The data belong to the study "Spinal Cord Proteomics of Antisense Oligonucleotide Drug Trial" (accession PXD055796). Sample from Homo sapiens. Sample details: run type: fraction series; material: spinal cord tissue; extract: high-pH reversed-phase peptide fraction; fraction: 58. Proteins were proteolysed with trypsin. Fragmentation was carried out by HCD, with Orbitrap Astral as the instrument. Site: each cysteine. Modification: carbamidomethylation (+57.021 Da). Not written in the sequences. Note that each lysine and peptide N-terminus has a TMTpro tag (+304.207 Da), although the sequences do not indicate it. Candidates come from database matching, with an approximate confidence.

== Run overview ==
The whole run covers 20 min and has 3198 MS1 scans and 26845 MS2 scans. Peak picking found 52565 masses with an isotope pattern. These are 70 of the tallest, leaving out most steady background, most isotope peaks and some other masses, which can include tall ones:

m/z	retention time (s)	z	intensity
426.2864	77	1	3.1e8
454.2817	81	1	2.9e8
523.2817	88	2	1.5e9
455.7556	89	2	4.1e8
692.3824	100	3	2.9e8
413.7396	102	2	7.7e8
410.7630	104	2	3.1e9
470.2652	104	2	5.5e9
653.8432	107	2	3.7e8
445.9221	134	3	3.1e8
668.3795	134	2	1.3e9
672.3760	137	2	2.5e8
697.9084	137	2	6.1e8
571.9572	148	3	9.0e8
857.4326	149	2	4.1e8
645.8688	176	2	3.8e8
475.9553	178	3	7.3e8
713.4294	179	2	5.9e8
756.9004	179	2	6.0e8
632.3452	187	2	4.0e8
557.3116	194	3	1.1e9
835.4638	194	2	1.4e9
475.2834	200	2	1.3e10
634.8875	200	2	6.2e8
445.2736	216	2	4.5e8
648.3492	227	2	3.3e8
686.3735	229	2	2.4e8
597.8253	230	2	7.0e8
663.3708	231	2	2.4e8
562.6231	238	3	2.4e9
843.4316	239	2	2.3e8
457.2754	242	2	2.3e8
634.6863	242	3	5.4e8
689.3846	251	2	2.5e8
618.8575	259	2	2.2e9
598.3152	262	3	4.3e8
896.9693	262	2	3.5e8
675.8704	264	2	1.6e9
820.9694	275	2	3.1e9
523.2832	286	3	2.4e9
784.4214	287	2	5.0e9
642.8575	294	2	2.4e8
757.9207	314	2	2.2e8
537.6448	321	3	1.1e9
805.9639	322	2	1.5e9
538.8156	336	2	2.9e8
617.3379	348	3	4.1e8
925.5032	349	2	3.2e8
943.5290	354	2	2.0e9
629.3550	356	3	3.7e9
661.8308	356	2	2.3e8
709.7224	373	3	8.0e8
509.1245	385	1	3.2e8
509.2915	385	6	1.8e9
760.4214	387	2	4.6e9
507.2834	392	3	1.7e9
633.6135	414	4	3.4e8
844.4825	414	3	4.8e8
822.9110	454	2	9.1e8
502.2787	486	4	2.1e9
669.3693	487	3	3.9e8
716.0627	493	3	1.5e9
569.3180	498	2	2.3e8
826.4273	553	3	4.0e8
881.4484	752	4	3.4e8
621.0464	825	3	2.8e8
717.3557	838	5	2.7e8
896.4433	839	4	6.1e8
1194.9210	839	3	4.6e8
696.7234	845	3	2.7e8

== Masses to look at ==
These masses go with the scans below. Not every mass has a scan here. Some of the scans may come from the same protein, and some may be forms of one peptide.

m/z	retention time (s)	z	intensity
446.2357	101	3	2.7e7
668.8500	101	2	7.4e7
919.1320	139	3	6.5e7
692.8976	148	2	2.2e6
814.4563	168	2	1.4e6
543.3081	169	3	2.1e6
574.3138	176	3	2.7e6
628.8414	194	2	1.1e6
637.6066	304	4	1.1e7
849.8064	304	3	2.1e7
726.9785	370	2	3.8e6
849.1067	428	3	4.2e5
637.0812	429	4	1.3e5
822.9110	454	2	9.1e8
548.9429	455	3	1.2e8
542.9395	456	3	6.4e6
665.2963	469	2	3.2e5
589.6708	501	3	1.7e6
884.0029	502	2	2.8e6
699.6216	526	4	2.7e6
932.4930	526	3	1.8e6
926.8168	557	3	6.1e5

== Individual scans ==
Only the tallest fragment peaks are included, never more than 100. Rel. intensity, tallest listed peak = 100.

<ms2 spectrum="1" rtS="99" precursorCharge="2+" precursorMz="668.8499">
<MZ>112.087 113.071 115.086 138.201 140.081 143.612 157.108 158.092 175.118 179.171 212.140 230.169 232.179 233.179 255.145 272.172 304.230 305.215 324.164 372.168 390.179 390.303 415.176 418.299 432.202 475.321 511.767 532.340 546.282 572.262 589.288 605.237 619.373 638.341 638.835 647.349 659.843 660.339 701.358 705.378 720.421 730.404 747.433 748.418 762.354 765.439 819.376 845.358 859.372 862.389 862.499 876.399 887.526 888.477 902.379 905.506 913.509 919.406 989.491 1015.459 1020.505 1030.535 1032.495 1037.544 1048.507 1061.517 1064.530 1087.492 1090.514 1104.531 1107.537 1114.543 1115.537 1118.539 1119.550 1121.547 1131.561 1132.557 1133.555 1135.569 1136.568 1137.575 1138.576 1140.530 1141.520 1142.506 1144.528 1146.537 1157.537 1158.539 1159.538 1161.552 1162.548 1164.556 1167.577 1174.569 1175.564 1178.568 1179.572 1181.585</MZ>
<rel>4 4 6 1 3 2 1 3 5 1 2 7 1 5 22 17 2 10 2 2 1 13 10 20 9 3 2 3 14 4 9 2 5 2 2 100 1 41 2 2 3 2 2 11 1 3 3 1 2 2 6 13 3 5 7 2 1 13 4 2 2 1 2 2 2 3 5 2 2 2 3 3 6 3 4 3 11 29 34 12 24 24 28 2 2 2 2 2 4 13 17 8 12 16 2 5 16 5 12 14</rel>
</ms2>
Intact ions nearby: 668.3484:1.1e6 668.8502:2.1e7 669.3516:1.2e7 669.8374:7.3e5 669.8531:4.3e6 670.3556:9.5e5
Best candidate: IGGSER(+0.98)CPR (90%)
Source protein: Cysteine and glycine-rich protein 1 (CSRP1, P21291)
Fragment annotation:
y1	175.118
y2	272.172
y3	432.202
y4	589.288
y7	862.389
y8	919.406
b1	418.299
b2	475.321
b3	532.340
b4	619.373
b5	748.418
b6	905.506
y1-H2O	157.108
y1-NH3	158.092
y2-NH3	255.145
y3-NH3	415.176
y4-NH3	572.262
y7-NH3	845.358
y8-NH3	902.379
b5-H2O	730.404
b6-NH3	888.477
b7-NH3	1048.507
a1	390.303
a5	720.421
precursor-H2O^2	659.843
precursor-NH3^2	660.339
imm(R-NH3)	112.087
cleaved tag	305.215

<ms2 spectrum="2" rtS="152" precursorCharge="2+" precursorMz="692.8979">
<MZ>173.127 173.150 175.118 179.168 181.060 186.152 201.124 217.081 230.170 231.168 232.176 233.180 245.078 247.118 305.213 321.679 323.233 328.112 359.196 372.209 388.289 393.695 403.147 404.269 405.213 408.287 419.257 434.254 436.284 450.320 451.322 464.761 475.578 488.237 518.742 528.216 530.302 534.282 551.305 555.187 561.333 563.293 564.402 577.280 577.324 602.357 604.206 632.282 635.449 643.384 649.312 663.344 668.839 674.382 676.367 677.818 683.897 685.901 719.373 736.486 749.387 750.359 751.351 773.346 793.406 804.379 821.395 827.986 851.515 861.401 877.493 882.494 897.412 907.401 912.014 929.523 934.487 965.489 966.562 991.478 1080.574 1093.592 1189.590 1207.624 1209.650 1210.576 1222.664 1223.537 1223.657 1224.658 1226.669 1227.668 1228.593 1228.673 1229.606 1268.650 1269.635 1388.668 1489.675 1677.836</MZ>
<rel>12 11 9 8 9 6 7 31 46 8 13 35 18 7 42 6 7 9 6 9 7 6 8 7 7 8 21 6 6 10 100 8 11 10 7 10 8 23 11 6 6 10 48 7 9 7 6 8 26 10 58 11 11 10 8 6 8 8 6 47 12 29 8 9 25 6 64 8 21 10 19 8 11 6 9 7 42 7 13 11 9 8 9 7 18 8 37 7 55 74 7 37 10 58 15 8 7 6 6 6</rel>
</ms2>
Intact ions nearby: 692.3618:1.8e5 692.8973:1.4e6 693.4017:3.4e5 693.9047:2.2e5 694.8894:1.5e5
Best candidate: NDDTALK (99%)
Source protein: UV excision repair protein RAD23 homolog B (RAD23B, P54727)
Fragment annotation:
y1	451.322
y2	564.402
y3	635.449
y4	736.486
y5	851.515
y6	966.562
b1	419.257
b2	534.282
b3	649.312
b4	750.359
b5	821.395
b6	934.487
b3-NH3	632.282
b5-NH3	804.379
a5	793.406
precursor-H2O^2	683.897
internal-DDTA	403.147
cleaved tag	305.213

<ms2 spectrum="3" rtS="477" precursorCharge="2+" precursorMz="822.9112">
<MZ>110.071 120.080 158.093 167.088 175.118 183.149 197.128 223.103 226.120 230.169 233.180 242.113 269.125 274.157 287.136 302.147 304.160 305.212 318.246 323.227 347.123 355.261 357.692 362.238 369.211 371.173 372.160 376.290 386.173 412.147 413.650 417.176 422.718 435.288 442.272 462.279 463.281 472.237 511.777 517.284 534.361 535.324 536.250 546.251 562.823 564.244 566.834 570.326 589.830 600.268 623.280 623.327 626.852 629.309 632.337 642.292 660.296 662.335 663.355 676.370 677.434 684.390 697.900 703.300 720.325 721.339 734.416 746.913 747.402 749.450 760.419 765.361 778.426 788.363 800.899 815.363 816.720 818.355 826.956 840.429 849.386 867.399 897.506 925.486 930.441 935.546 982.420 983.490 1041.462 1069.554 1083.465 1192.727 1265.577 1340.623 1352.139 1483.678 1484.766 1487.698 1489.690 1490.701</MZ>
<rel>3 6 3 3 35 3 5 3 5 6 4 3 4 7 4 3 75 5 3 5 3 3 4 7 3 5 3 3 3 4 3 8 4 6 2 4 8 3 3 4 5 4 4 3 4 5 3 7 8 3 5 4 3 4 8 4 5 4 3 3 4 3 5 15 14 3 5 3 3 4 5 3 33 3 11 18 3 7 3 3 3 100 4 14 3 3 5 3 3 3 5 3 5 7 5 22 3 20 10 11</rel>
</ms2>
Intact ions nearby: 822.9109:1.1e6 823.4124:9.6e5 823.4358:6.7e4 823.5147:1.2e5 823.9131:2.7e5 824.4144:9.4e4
Best candidate: GTVTDFPGFDER (99%)
Source protein: Annexin A5 (ANXA5, P08758)
Fragment annotation:
y1	175.118
y2	304.160
y5	623.280
y6	720.325
y7	867.399
y8	982.420
y9	1083.465
y11^2	642.292
b1	362.238
b2	463.281
b5	778.426
b6	925.486
y1-NH3	158.093
y2-NH3	287.136
y6-NH3	703.300
y7-H2O	849.386
y11-H2O	1265.577
b5-H2O	760.419
a2	435.288
a3	534.361
internal-FPG	302.147
internal-DFPG	417.176
imm(F)	120.080
cleaved tag	305.212

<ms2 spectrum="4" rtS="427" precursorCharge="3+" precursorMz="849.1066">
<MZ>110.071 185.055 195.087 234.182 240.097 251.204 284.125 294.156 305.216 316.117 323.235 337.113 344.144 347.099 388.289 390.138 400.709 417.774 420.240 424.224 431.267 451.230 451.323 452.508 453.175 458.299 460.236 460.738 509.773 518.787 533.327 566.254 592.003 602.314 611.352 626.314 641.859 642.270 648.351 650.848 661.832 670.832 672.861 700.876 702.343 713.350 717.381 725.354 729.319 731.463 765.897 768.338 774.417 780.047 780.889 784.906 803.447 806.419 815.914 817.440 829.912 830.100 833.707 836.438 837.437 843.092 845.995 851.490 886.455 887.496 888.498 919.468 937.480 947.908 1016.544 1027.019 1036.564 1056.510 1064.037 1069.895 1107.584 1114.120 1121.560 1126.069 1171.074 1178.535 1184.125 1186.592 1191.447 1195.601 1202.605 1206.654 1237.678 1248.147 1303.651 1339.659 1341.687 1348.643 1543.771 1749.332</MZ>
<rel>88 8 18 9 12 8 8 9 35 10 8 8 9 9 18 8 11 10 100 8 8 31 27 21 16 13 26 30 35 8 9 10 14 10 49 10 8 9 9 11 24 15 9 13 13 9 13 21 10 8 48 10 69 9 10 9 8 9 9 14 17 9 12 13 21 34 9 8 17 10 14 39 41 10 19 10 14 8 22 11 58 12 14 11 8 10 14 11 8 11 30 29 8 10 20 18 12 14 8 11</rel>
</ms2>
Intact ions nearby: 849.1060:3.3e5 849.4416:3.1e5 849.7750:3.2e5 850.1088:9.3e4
Best candidate: N(+0.98)LDSTTVAVHGEEIYCK (99%)
Source protein: Cysteine and glycine-rich protein 1 (CSRP1, P21291)
Fragment annotation:
y1	451.323
y2	611.352
y3	774.417
y4	887.496
y5	1016.544
y7	1202.605
y8	1339.659
b1	420.240
b2	533.327
b3	648.351
b5	836.438
b6	937.480
b7	1036.564
b8	1107.584
b9	1206.654
b11^2	700.876
b13^2	829.912
b14^2	886.455
y8-NH3^2	661.832
b4-H2O	717.381
b6-H2O	919.468
precursor-H2O^3	843.092
internal-HG	195.087
internal-VHG	294.156
internal-GEE	316.117
internal-HGEE	453.175
imm(H)	110.071
cleaved tag	305.216

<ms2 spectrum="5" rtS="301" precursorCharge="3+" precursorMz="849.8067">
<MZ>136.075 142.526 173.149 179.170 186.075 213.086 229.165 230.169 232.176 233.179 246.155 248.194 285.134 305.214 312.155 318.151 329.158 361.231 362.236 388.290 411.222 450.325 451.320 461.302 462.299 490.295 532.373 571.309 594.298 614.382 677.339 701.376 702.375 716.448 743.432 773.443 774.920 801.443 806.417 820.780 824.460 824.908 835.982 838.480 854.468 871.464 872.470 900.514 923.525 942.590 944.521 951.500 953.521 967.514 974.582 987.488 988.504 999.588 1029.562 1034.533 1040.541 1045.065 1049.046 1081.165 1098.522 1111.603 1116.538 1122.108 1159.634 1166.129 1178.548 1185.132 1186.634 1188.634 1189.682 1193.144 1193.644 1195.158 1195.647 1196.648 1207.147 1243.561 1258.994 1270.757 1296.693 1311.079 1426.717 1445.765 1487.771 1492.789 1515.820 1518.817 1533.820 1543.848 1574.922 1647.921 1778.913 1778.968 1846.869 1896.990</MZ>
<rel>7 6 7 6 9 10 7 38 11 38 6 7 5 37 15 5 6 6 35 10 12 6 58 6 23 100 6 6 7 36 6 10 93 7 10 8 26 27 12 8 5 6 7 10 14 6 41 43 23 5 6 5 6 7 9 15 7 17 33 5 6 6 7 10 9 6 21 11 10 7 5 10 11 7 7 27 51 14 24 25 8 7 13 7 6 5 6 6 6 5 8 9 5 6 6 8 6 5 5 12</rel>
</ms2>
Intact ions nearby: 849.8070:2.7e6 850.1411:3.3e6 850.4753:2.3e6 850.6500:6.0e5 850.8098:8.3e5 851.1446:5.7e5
Best candidate: GQPDVVVKEDEEYK (99%)
Source protein: Acetyl-CoA acetyltransferase, mitochondrial (ACAT1, P24752)
Fragment annotation:
y1	451.320
y2	614.382
y3	743.432
y4	872.470
y5	987.488
y6	1116.538
y7^2	774.920
y8	1647.921
y8^2	824.460
y10^2	923.525
y12^2	1029.562
b1	362.236
b2	490.295
b4	702.375
b5	801.443
b6	900.514
b7	999.588
b8^2	716.448
b10^2	838.480
b12^2	967.514
b13^2	1049.046
y4-H2O	854.468
y6-H2O	1098.522
b13-NH3^2	1040.541
a2	462.299
a5	773.443
internal-PD	213.086
internal-PDV	312.155
internal-PDVV	411.222
internal-KEDE	806.417
internal-PDVVVK	942.590
imm(Y)	136.075
cleaved tag	305.214

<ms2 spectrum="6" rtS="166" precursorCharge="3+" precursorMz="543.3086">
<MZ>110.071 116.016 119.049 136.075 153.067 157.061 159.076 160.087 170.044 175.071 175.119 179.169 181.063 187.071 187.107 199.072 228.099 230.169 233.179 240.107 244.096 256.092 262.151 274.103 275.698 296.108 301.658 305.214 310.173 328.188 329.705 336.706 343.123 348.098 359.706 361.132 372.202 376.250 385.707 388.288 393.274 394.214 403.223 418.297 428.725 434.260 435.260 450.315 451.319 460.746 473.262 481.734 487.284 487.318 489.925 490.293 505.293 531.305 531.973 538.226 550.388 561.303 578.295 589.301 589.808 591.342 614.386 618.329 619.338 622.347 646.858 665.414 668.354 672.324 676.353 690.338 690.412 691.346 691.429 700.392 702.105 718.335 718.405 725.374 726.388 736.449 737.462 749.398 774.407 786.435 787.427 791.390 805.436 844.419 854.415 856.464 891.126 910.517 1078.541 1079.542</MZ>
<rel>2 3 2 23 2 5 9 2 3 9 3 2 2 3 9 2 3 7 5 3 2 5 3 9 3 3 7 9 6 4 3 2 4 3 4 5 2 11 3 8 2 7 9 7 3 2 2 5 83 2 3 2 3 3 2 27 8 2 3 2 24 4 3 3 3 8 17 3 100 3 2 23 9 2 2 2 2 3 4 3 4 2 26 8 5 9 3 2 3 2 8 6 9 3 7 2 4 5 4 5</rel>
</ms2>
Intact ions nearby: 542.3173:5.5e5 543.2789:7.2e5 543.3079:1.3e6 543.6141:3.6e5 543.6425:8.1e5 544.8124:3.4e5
Best candidate: ANEVSSADVK (99%)
Source protein: Limbic system-associated membrane protein (LSAMP, Q13449)
Fragment annotation:
y1	451.319
y2	550.388
y2^2	275.698
y3	665.414
y4	736.449
y6	910.517
y7^2	505.293
b1	376.250
b2	490.293
b3	619.338
b4	718.405
b5	805.436
b8	1078.541
y8-NH3^2	561.303
y9-NH3^2	618.329
b2-NH3	473.262
b4-H2O	700.392
b5-H2O	787.427
a3	591.342
a4	690.412
internal-SS-H2O	157.061
internal-SA	159.076
internal-SS	175.071
internal-AD	187.071
internal-VS	187.107
internal-SAD-H2O	256.092
internal-SAD	274.103
internal-SSAD	361.132
cleaved tag	305.214
b8 iso1	1079.542

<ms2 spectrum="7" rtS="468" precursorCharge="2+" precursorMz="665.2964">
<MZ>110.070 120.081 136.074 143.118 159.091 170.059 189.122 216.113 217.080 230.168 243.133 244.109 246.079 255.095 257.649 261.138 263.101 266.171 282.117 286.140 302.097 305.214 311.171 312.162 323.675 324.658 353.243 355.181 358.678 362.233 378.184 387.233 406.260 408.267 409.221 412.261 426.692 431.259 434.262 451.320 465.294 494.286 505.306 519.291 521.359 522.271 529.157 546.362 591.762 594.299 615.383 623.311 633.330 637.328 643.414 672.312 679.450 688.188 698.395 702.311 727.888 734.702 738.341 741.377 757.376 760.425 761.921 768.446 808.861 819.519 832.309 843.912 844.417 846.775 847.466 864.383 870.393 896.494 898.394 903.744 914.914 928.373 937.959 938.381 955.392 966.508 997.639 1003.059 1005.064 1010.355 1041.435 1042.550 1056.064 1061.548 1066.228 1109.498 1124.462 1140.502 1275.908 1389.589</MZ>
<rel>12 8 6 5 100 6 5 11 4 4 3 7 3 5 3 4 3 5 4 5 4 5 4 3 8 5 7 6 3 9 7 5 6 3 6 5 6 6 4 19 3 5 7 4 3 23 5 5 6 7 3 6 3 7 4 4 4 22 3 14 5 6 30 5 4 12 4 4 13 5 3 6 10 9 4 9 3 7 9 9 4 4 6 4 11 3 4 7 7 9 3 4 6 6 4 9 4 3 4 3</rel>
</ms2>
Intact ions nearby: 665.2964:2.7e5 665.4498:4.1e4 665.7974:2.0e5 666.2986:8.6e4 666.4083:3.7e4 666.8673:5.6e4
Best candidate: GCTDCGWGL (60%)
Source protein: Ceramide synthase 1 (CERS1, P27544), if the peptide is right
Fragment annotation:
y2	189.122
b1	362.233
b2	522.271
b3	623.311
b4	738.341
b6	955.392
imm(W)	159.091
cleaved tag	305.214

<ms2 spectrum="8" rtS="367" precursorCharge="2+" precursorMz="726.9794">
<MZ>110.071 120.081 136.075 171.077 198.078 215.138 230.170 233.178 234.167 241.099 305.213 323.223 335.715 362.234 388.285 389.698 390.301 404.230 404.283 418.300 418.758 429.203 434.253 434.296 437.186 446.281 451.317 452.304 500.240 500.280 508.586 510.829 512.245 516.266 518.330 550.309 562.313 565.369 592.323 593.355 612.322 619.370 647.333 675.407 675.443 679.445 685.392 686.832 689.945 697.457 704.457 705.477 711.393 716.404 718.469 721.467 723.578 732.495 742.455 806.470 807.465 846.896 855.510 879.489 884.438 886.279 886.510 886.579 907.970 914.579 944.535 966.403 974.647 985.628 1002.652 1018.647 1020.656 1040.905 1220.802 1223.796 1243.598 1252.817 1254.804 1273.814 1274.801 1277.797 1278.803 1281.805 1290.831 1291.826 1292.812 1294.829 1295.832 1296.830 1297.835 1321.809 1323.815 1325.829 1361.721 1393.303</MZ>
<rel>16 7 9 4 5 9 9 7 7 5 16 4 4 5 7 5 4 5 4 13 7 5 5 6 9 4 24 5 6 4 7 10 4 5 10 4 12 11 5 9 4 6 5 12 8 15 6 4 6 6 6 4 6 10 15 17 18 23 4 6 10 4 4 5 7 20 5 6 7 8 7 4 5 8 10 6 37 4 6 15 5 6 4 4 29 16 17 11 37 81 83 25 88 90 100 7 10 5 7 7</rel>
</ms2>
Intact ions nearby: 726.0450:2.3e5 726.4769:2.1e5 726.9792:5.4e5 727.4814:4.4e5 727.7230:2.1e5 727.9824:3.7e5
Best candidate: LFRPLAK (65%)
Source protein: Ceramide synthase 1 (CERS1, P27544), if the peptide is right
Fragment annotation:
y1	451.317
y4	732.495
y6^2	518.330
b1	418.300
b2	565.369
b3	721.467
b6	1002.652
y1-NH3	434.296
y6-NH3	1018.647
b5-NH3	914.579
b6-NH3	985.628
a1	390.301
a6	974.647
precursor-NH3^2	718.469
imm(F)	120.081
cleaved tag	305.213

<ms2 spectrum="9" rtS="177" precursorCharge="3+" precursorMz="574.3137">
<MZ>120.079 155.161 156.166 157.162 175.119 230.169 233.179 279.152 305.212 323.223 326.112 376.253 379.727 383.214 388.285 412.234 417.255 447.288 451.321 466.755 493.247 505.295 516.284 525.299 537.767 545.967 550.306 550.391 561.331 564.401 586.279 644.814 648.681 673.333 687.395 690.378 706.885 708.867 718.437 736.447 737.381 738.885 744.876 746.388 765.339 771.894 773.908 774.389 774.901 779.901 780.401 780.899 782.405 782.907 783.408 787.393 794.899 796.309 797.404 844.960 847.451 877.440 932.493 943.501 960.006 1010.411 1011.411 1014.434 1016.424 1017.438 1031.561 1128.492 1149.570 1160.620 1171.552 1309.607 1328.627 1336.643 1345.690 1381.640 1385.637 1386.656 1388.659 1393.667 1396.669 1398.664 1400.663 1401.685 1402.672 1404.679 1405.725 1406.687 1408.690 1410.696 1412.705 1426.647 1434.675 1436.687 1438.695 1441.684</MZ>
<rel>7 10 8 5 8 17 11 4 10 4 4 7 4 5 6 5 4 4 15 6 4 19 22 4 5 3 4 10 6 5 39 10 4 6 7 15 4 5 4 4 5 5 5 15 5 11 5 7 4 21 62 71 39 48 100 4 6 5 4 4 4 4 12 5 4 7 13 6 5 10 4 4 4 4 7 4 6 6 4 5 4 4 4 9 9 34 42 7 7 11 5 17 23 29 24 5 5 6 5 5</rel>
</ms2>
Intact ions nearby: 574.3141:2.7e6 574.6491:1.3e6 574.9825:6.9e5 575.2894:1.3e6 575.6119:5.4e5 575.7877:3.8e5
Best candidate: AANEVSSADVK with a sodium ion in place of a proton (+21.982 Da); the site is not settled (40%)
Source protein: Limbic system-associated membrane protein (LSAMP, Q13449), if the peptide is right
Fragment annotation:
y1	451.321
y2	550.391
y3	687.395
y4^2	379.727
y6	932.493
y6^2	466.755
y7	1031.561
y7^2	516.284
y8	1160.620
y10	1345.690
b1	376.253
b2	447.288
b3	561.331
b4	690.378
b9	1171.552
cleaved tag	305.212

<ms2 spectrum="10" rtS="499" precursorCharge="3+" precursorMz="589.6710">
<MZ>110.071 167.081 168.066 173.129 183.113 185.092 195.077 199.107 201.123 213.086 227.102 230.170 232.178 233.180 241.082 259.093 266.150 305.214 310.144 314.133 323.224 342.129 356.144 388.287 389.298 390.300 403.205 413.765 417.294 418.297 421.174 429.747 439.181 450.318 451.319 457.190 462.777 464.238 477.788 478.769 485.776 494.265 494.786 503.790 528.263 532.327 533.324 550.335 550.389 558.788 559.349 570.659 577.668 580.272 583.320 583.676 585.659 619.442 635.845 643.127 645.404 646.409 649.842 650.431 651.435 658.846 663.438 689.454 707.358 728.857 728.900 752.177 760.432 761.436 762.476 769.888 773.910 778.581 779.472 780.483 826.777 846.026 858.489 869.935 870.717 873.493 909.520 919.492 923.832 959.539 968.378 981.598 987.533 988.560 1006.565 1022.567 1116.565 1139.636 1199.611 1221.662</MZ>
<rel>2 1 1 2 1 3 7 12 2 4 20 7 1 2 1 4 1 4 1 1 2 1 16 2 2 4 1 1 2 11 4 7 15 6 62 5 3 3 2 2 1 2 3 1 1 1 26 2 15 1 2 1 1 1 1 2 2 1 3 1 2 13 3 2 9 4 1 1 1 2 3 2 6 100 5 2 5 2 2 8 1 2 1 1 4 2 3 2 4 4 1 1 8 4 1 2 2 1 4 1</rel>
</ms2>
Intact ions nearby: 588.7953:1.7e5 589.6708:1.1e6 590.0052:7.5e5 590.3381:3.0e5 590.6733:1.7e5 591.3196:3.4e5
Best candidate: IDIDPEETVK (99%)
Source protein: UV excision repair protein RAD23 homolog B (RAD23B, P54727)
Fragment annotation:
y1	451.319
y2	550.389
y3	651.435
y4	780.483
y5	909.520
y6	1006.565
y6^2	503.790
b1	418.297
b2	533.324
b3	646.409
b4	761.436
b5	858.489
b6	987.533
b7	1116.565
y6-H2O	988.560
y6-H2O^2	494.786
b8-H2O	1199.611
a1	390.300
a6	959.539
internal-TV-CO	173.129
internal-TV-H2O	183.113
internal-DP-CO	185.092
internal-PE-CO	199.107
internal-TV	201.123
internal-DP	213.086
internal-PE	227.102
internal-EE-H2O	241.082
internal-EE	259.093
internal-DPE	342.129
internal-PEE	356.144
internal-PEET	457.190
cleaved tag	305.214

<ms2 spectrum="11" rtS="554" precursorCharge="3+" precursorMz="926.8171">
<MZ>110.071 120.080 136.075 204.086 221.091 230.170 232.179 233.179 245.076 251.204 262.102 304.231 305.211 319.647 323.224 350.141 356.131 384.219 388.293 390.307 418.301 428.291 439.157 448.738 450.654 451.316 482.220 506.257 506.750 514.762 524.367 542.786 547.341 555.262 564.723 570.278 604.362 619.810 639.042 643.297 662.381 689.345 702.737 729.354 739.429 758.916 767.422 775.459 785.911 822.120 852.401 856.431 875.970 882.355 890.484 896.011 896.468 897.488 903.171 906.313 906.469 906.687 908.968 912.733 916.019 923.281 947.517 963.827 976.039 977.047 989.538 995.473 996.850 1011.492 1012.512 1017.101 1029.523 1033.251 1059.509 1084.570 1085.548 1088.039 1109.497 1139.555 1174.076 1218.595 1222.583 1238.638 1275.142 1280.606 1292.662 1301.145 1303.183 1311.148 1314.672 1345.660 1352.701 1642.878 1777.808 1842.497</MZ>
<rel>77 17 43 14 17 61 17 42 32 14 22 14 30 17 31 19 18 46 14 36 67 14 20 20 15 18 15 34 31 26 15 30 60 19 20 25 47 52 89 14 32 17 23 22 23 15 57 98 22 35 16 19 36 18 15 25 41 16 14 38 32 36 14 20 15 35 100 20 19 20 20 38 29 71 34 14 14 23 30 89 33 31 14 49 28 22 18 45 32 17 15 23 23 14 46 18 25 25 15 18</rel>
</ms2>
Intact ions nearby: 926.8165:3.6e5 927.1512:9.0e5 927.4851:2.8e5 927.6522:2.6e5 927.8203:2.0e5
Best candidate: IEGYEDQVLITEHGDLGN(-17.03)GK (70%)
Source protein: F-actin-capping protein subunit alpha-2 (CAPZA2, P47755), if the peptide is right
Fragment annotation:
y1	451.316
y4	662.381
y5	775.459
y6	890.484
y7	947.517
y8	1084.570
y8^2	542.786
y10	1314.672
y17^2	1088.039
b1	418.301
b2	547.341
b3	604.362
b4	767.422
b5	896.468
b6	1011.492
b7	1139.555
b8	1238.638
y14-NH3^2	875.970
a1	390.307
a4	739.429
internal-EHGD	439.157
imm(H)	110.071
imm(Y)	136.075

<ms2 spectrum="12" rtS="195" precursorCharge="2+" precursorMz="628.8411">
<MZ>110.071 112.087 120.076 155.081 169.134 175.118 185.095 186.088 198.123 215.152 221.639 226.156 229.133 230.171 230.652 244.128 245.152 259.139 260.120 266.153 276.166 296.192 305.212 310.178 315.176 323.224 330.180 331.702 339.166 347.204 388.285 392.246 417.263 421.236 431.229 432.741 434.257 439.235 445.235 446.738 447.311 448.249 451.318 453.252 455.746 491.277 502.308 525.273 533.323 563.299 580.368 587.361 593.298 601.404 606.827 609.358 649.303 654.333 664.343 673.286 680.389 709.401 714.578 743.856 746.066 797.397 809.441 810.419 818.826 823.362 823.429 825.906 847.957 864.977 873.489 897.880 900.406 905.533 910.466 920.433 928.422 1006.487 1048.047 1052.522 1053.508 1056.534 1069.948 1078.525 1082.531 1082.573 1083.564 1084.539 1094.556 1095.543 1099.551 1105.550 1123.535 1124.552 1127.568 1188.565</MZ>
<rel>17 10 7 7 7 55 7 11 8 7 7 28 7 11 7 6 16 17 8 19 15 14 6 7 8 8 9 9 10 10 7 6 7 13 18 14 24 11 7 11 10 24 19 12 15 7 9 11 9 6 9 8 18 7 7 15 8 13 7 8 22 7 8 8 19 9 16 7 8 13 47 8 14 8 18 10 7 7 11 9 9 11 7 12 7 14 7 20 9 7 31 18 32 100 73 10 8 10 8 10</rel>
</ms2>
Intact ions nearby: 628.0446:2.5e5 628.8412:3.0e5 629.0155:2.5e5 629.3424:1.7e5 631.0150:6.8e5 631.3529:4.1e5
Best candidate: EVFETATR (99%)
Source protein: Rho-related GTP-binding protein RhoB (RHOB, P62745)
Fragment annotation:
y1	175.118
y2	276.166
y3	347.204
y4	448.249
y7	823.429
b1	434.257
b2	533.323
b3	680.389
b4	809.441
b5	910.466
b7	1082.573
y2-NH3	259.139
y3-NH3	330.180
y4-NH3	431.229
imm(R-NH3)	112.087
cleaved tag	305.212

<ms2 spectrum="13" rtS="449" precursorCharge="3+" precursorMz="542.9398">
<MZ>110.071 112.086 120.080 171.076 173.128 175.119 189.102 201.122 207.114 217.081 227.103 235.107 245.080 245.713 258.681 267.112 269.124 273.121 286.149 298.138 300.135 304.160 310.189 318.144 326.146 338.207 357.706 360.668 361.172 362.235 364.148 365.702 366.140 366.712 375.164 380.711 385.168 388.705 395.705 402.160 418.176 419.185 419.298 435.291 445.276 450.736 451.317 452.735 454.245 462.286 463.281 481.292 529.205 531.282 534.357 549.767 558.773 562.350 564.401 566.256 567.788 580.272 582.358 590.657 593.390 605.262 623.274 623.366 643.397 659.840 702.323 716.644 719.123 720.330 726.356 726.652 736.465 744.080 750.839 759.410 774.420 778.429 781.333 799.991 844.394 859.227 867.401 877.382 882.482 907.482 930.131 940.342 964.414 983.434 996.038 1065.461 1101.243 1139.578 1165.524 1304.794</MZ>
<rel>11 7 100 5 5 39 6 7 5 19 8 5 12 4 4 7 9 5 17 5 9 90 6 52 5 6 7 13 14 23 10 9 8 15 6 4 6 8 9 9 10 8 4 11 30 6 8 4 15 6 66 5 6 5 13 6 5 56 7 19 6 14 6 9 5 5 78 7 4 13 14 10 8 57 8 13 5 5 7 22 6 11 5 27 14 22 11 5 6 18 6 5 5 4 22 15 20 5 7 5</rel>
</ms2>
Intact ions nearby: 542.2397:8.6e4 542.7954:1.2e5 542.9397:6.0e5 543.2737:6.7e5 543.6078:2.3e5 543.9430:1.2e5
Compared with scan 3, the neutral mass is about 18.01 Da lighter. The peaks in common include that scan's b1, b2, y1, y2, y5, y6 and y7. Shifted by that mass: scan 3's b6 to 907.482, y8 to 964.414, y9 to 1065.461.
Best candidate: GTVTD(-18.01)FPGFDER (50%); or GTVT(-18.01)DFPGFDER (35%)
Positional isomers that this scan does not fully resolve.
Source protein: Annexin A5 (ANXA5, P08758)
Fragment annotation (best match):
y1	175.119
y2	304.160
y3	419.185
y4	566.256
y5	623.274
y6	720.330
y6^2	360.668
y7	867.401
y8	964.414
y9	1065.461
b1	362.235
b2	463.281
b3	562.350
b6	907.482
y2-H2O	286.149
y3-NH3	402.160
y5-H2O	605.262
y6-H2O	702.323
b2-H2O	445.276
a2	435.291
a3	534.357
internal-TV-CO	173.128
internal-TV	201.122
internal-VTD(-18.01)	298.138
imm(R-NH3)	112.086
imm(F)	120.080

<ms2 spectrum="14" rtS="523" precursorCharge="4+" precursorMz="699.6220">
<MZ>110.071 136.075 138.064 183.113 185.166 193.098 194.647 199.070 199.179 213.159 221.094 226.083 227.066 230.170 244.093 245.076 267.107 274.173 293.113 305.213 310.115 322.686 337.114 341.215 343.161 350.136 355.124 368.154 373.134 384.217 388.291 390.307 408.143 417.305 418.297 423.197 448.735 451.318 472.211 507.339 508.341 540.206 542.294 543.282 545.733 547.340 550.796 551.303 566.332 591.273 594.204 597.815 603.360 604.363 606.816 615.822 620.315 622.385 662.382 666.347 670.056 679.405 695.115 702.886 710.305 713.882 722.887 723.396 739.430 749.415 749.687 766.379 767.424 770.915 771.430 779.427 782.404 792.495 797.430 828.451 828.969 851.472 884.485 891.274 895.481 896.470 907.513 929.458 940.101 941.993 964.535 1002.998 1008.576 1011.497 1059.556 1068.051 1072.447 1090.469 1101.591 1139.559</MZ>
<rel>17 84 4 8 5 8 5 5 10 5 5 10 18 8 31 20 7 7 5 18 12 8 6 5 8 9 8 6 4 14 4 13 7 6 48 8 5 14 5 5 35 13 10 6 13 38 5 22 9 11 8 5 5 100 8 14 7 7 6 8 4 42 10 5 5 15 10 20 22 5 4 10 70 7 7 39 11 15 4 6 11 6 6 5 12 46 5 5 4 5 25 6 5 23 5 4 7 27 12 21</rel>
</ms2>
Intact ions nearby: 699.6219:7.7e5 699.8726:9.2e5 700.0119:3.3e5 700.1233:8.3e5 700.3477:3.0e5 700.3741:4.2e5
Best candidate: IEGYEDQVLITEHGDLGNGK (99%)
Source protein: F-actin-capping protein subunit alpha-2 (CAPZA2, P47755)
Fragment annotation:
y1	451.318
y2	508.341
y3	622.385
y4	679.405
y5	792.495
y6	907.513
y7	964.535
y8	1101.591
y8^2	551.303
y9^2	615.822
y10^2	666.347
y11^2	722.887
y12^2	779.427
y13^2	828.969
b1	418.297
b2	547.340
b3	604.363
b4	767.424
b5	896.470
b6	1011.497
b7	1139.559
y4-NH3	662.382
y8-H2O^2	542.294
y9-H2O^2	606.816
y11-H2O^2	713.882
y12-NH3^2	770.915
y14-NH3^2	884.485
y15-NH3^2	941.993
b4-H2O	749.415
a1	390.307
a4	739.430
precursor-H2O^4	695.115
internal-VL-CO	185.166
internal-VL	213.159
internal-ED-H2O	227.066
internal-DQ	244.093
internal-ED	245.076
internal-EH	267.107
internal-YE	293.113
internal-HGD	310.115
internal-QVL	341.215
internal-DQV	343.161
internal-EGY	350.136
internal-EDQ-H2O	355.124
internal-TEH	368.154
internal-EDQ	373.134
internal-YED	408.143
internal-HGDL	423.197
imm(H)	110.071
imm(Y)	136.075
cleaved tag	305.213

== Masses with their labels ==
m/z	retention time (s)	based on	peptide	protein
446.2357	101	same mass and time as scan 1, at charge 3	IGGSER(+0.98)CPR	CSRP1
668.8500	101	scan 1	IGGSER(+0.98)CPR	CSRP1
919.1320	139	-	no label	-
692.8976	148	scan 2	NDDTALK	RAD23B
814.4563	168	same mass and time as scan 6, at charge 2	ANEVSSADVK	LSAMP
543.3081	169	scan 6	ANEVSSADVK	LSAMP
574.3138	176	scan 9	AANEVSSADVK and a sodium ion in place of a proton (+21.982 Da), position not fixed by the fragments (only a guess)	LSAMP, if the peptide is right
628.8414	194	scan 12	EVFETATR	RHOB
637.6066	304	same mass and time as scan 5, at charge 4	GQPDVVVKEDEEYK	ACAT1
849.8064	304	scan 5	GQPDVVVKEDEEYK	ACAT1
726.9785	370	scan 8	LFRPLAK (uncertain)	CERS1, if the peptide is right
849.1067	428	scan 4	N(+0.98)LDSTTVAVHGEEIYCK	CSRP1
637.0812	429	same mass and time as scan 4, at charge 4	N(+0.98)LDSTTVAVHGEEIYCK	CSRP1
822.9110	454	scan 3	GTVTDFPGFDER	ANXA5
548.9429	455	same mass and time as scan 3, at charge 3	GTVTDFPGFDER	ANXA5
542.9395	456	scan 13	GTVTD(-18.01)FPGFDER (site uncertain)	ANXA5
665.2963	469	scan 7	GCTDCGWGL (uncertain)	CERS1, if the peptide is right
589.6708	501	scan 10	IDIDPEETVK	RAD23B
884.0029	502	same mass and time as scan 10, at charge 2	IDIDPEETVK	RAD23B
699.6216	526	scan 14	IEGYEDQVLITEHGDLGNGK	CAPZA2
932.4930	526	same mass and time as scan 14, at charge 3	IEGYEDQVLITEHGDLGNGK	CAPZA2
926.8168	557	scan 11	IEGYEDQVLITEHGDLGN(-17.03)GK (uncertain)	CAPZA2, if the peptide is right

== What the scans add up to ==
- Scans 1 and 4: 2 peptides of Cysteine and glycine-rich protein 1 (CSRP1, P21291). These scans cover residues 43-59 and 113-121 of its 193 residues.
- Scans 2 and 10: 2 peptides of UV excision repair protein RAD23 homolog B (RAD23B, P54727). These scans cover residues 15-24 and 54-60 of its 409 residues.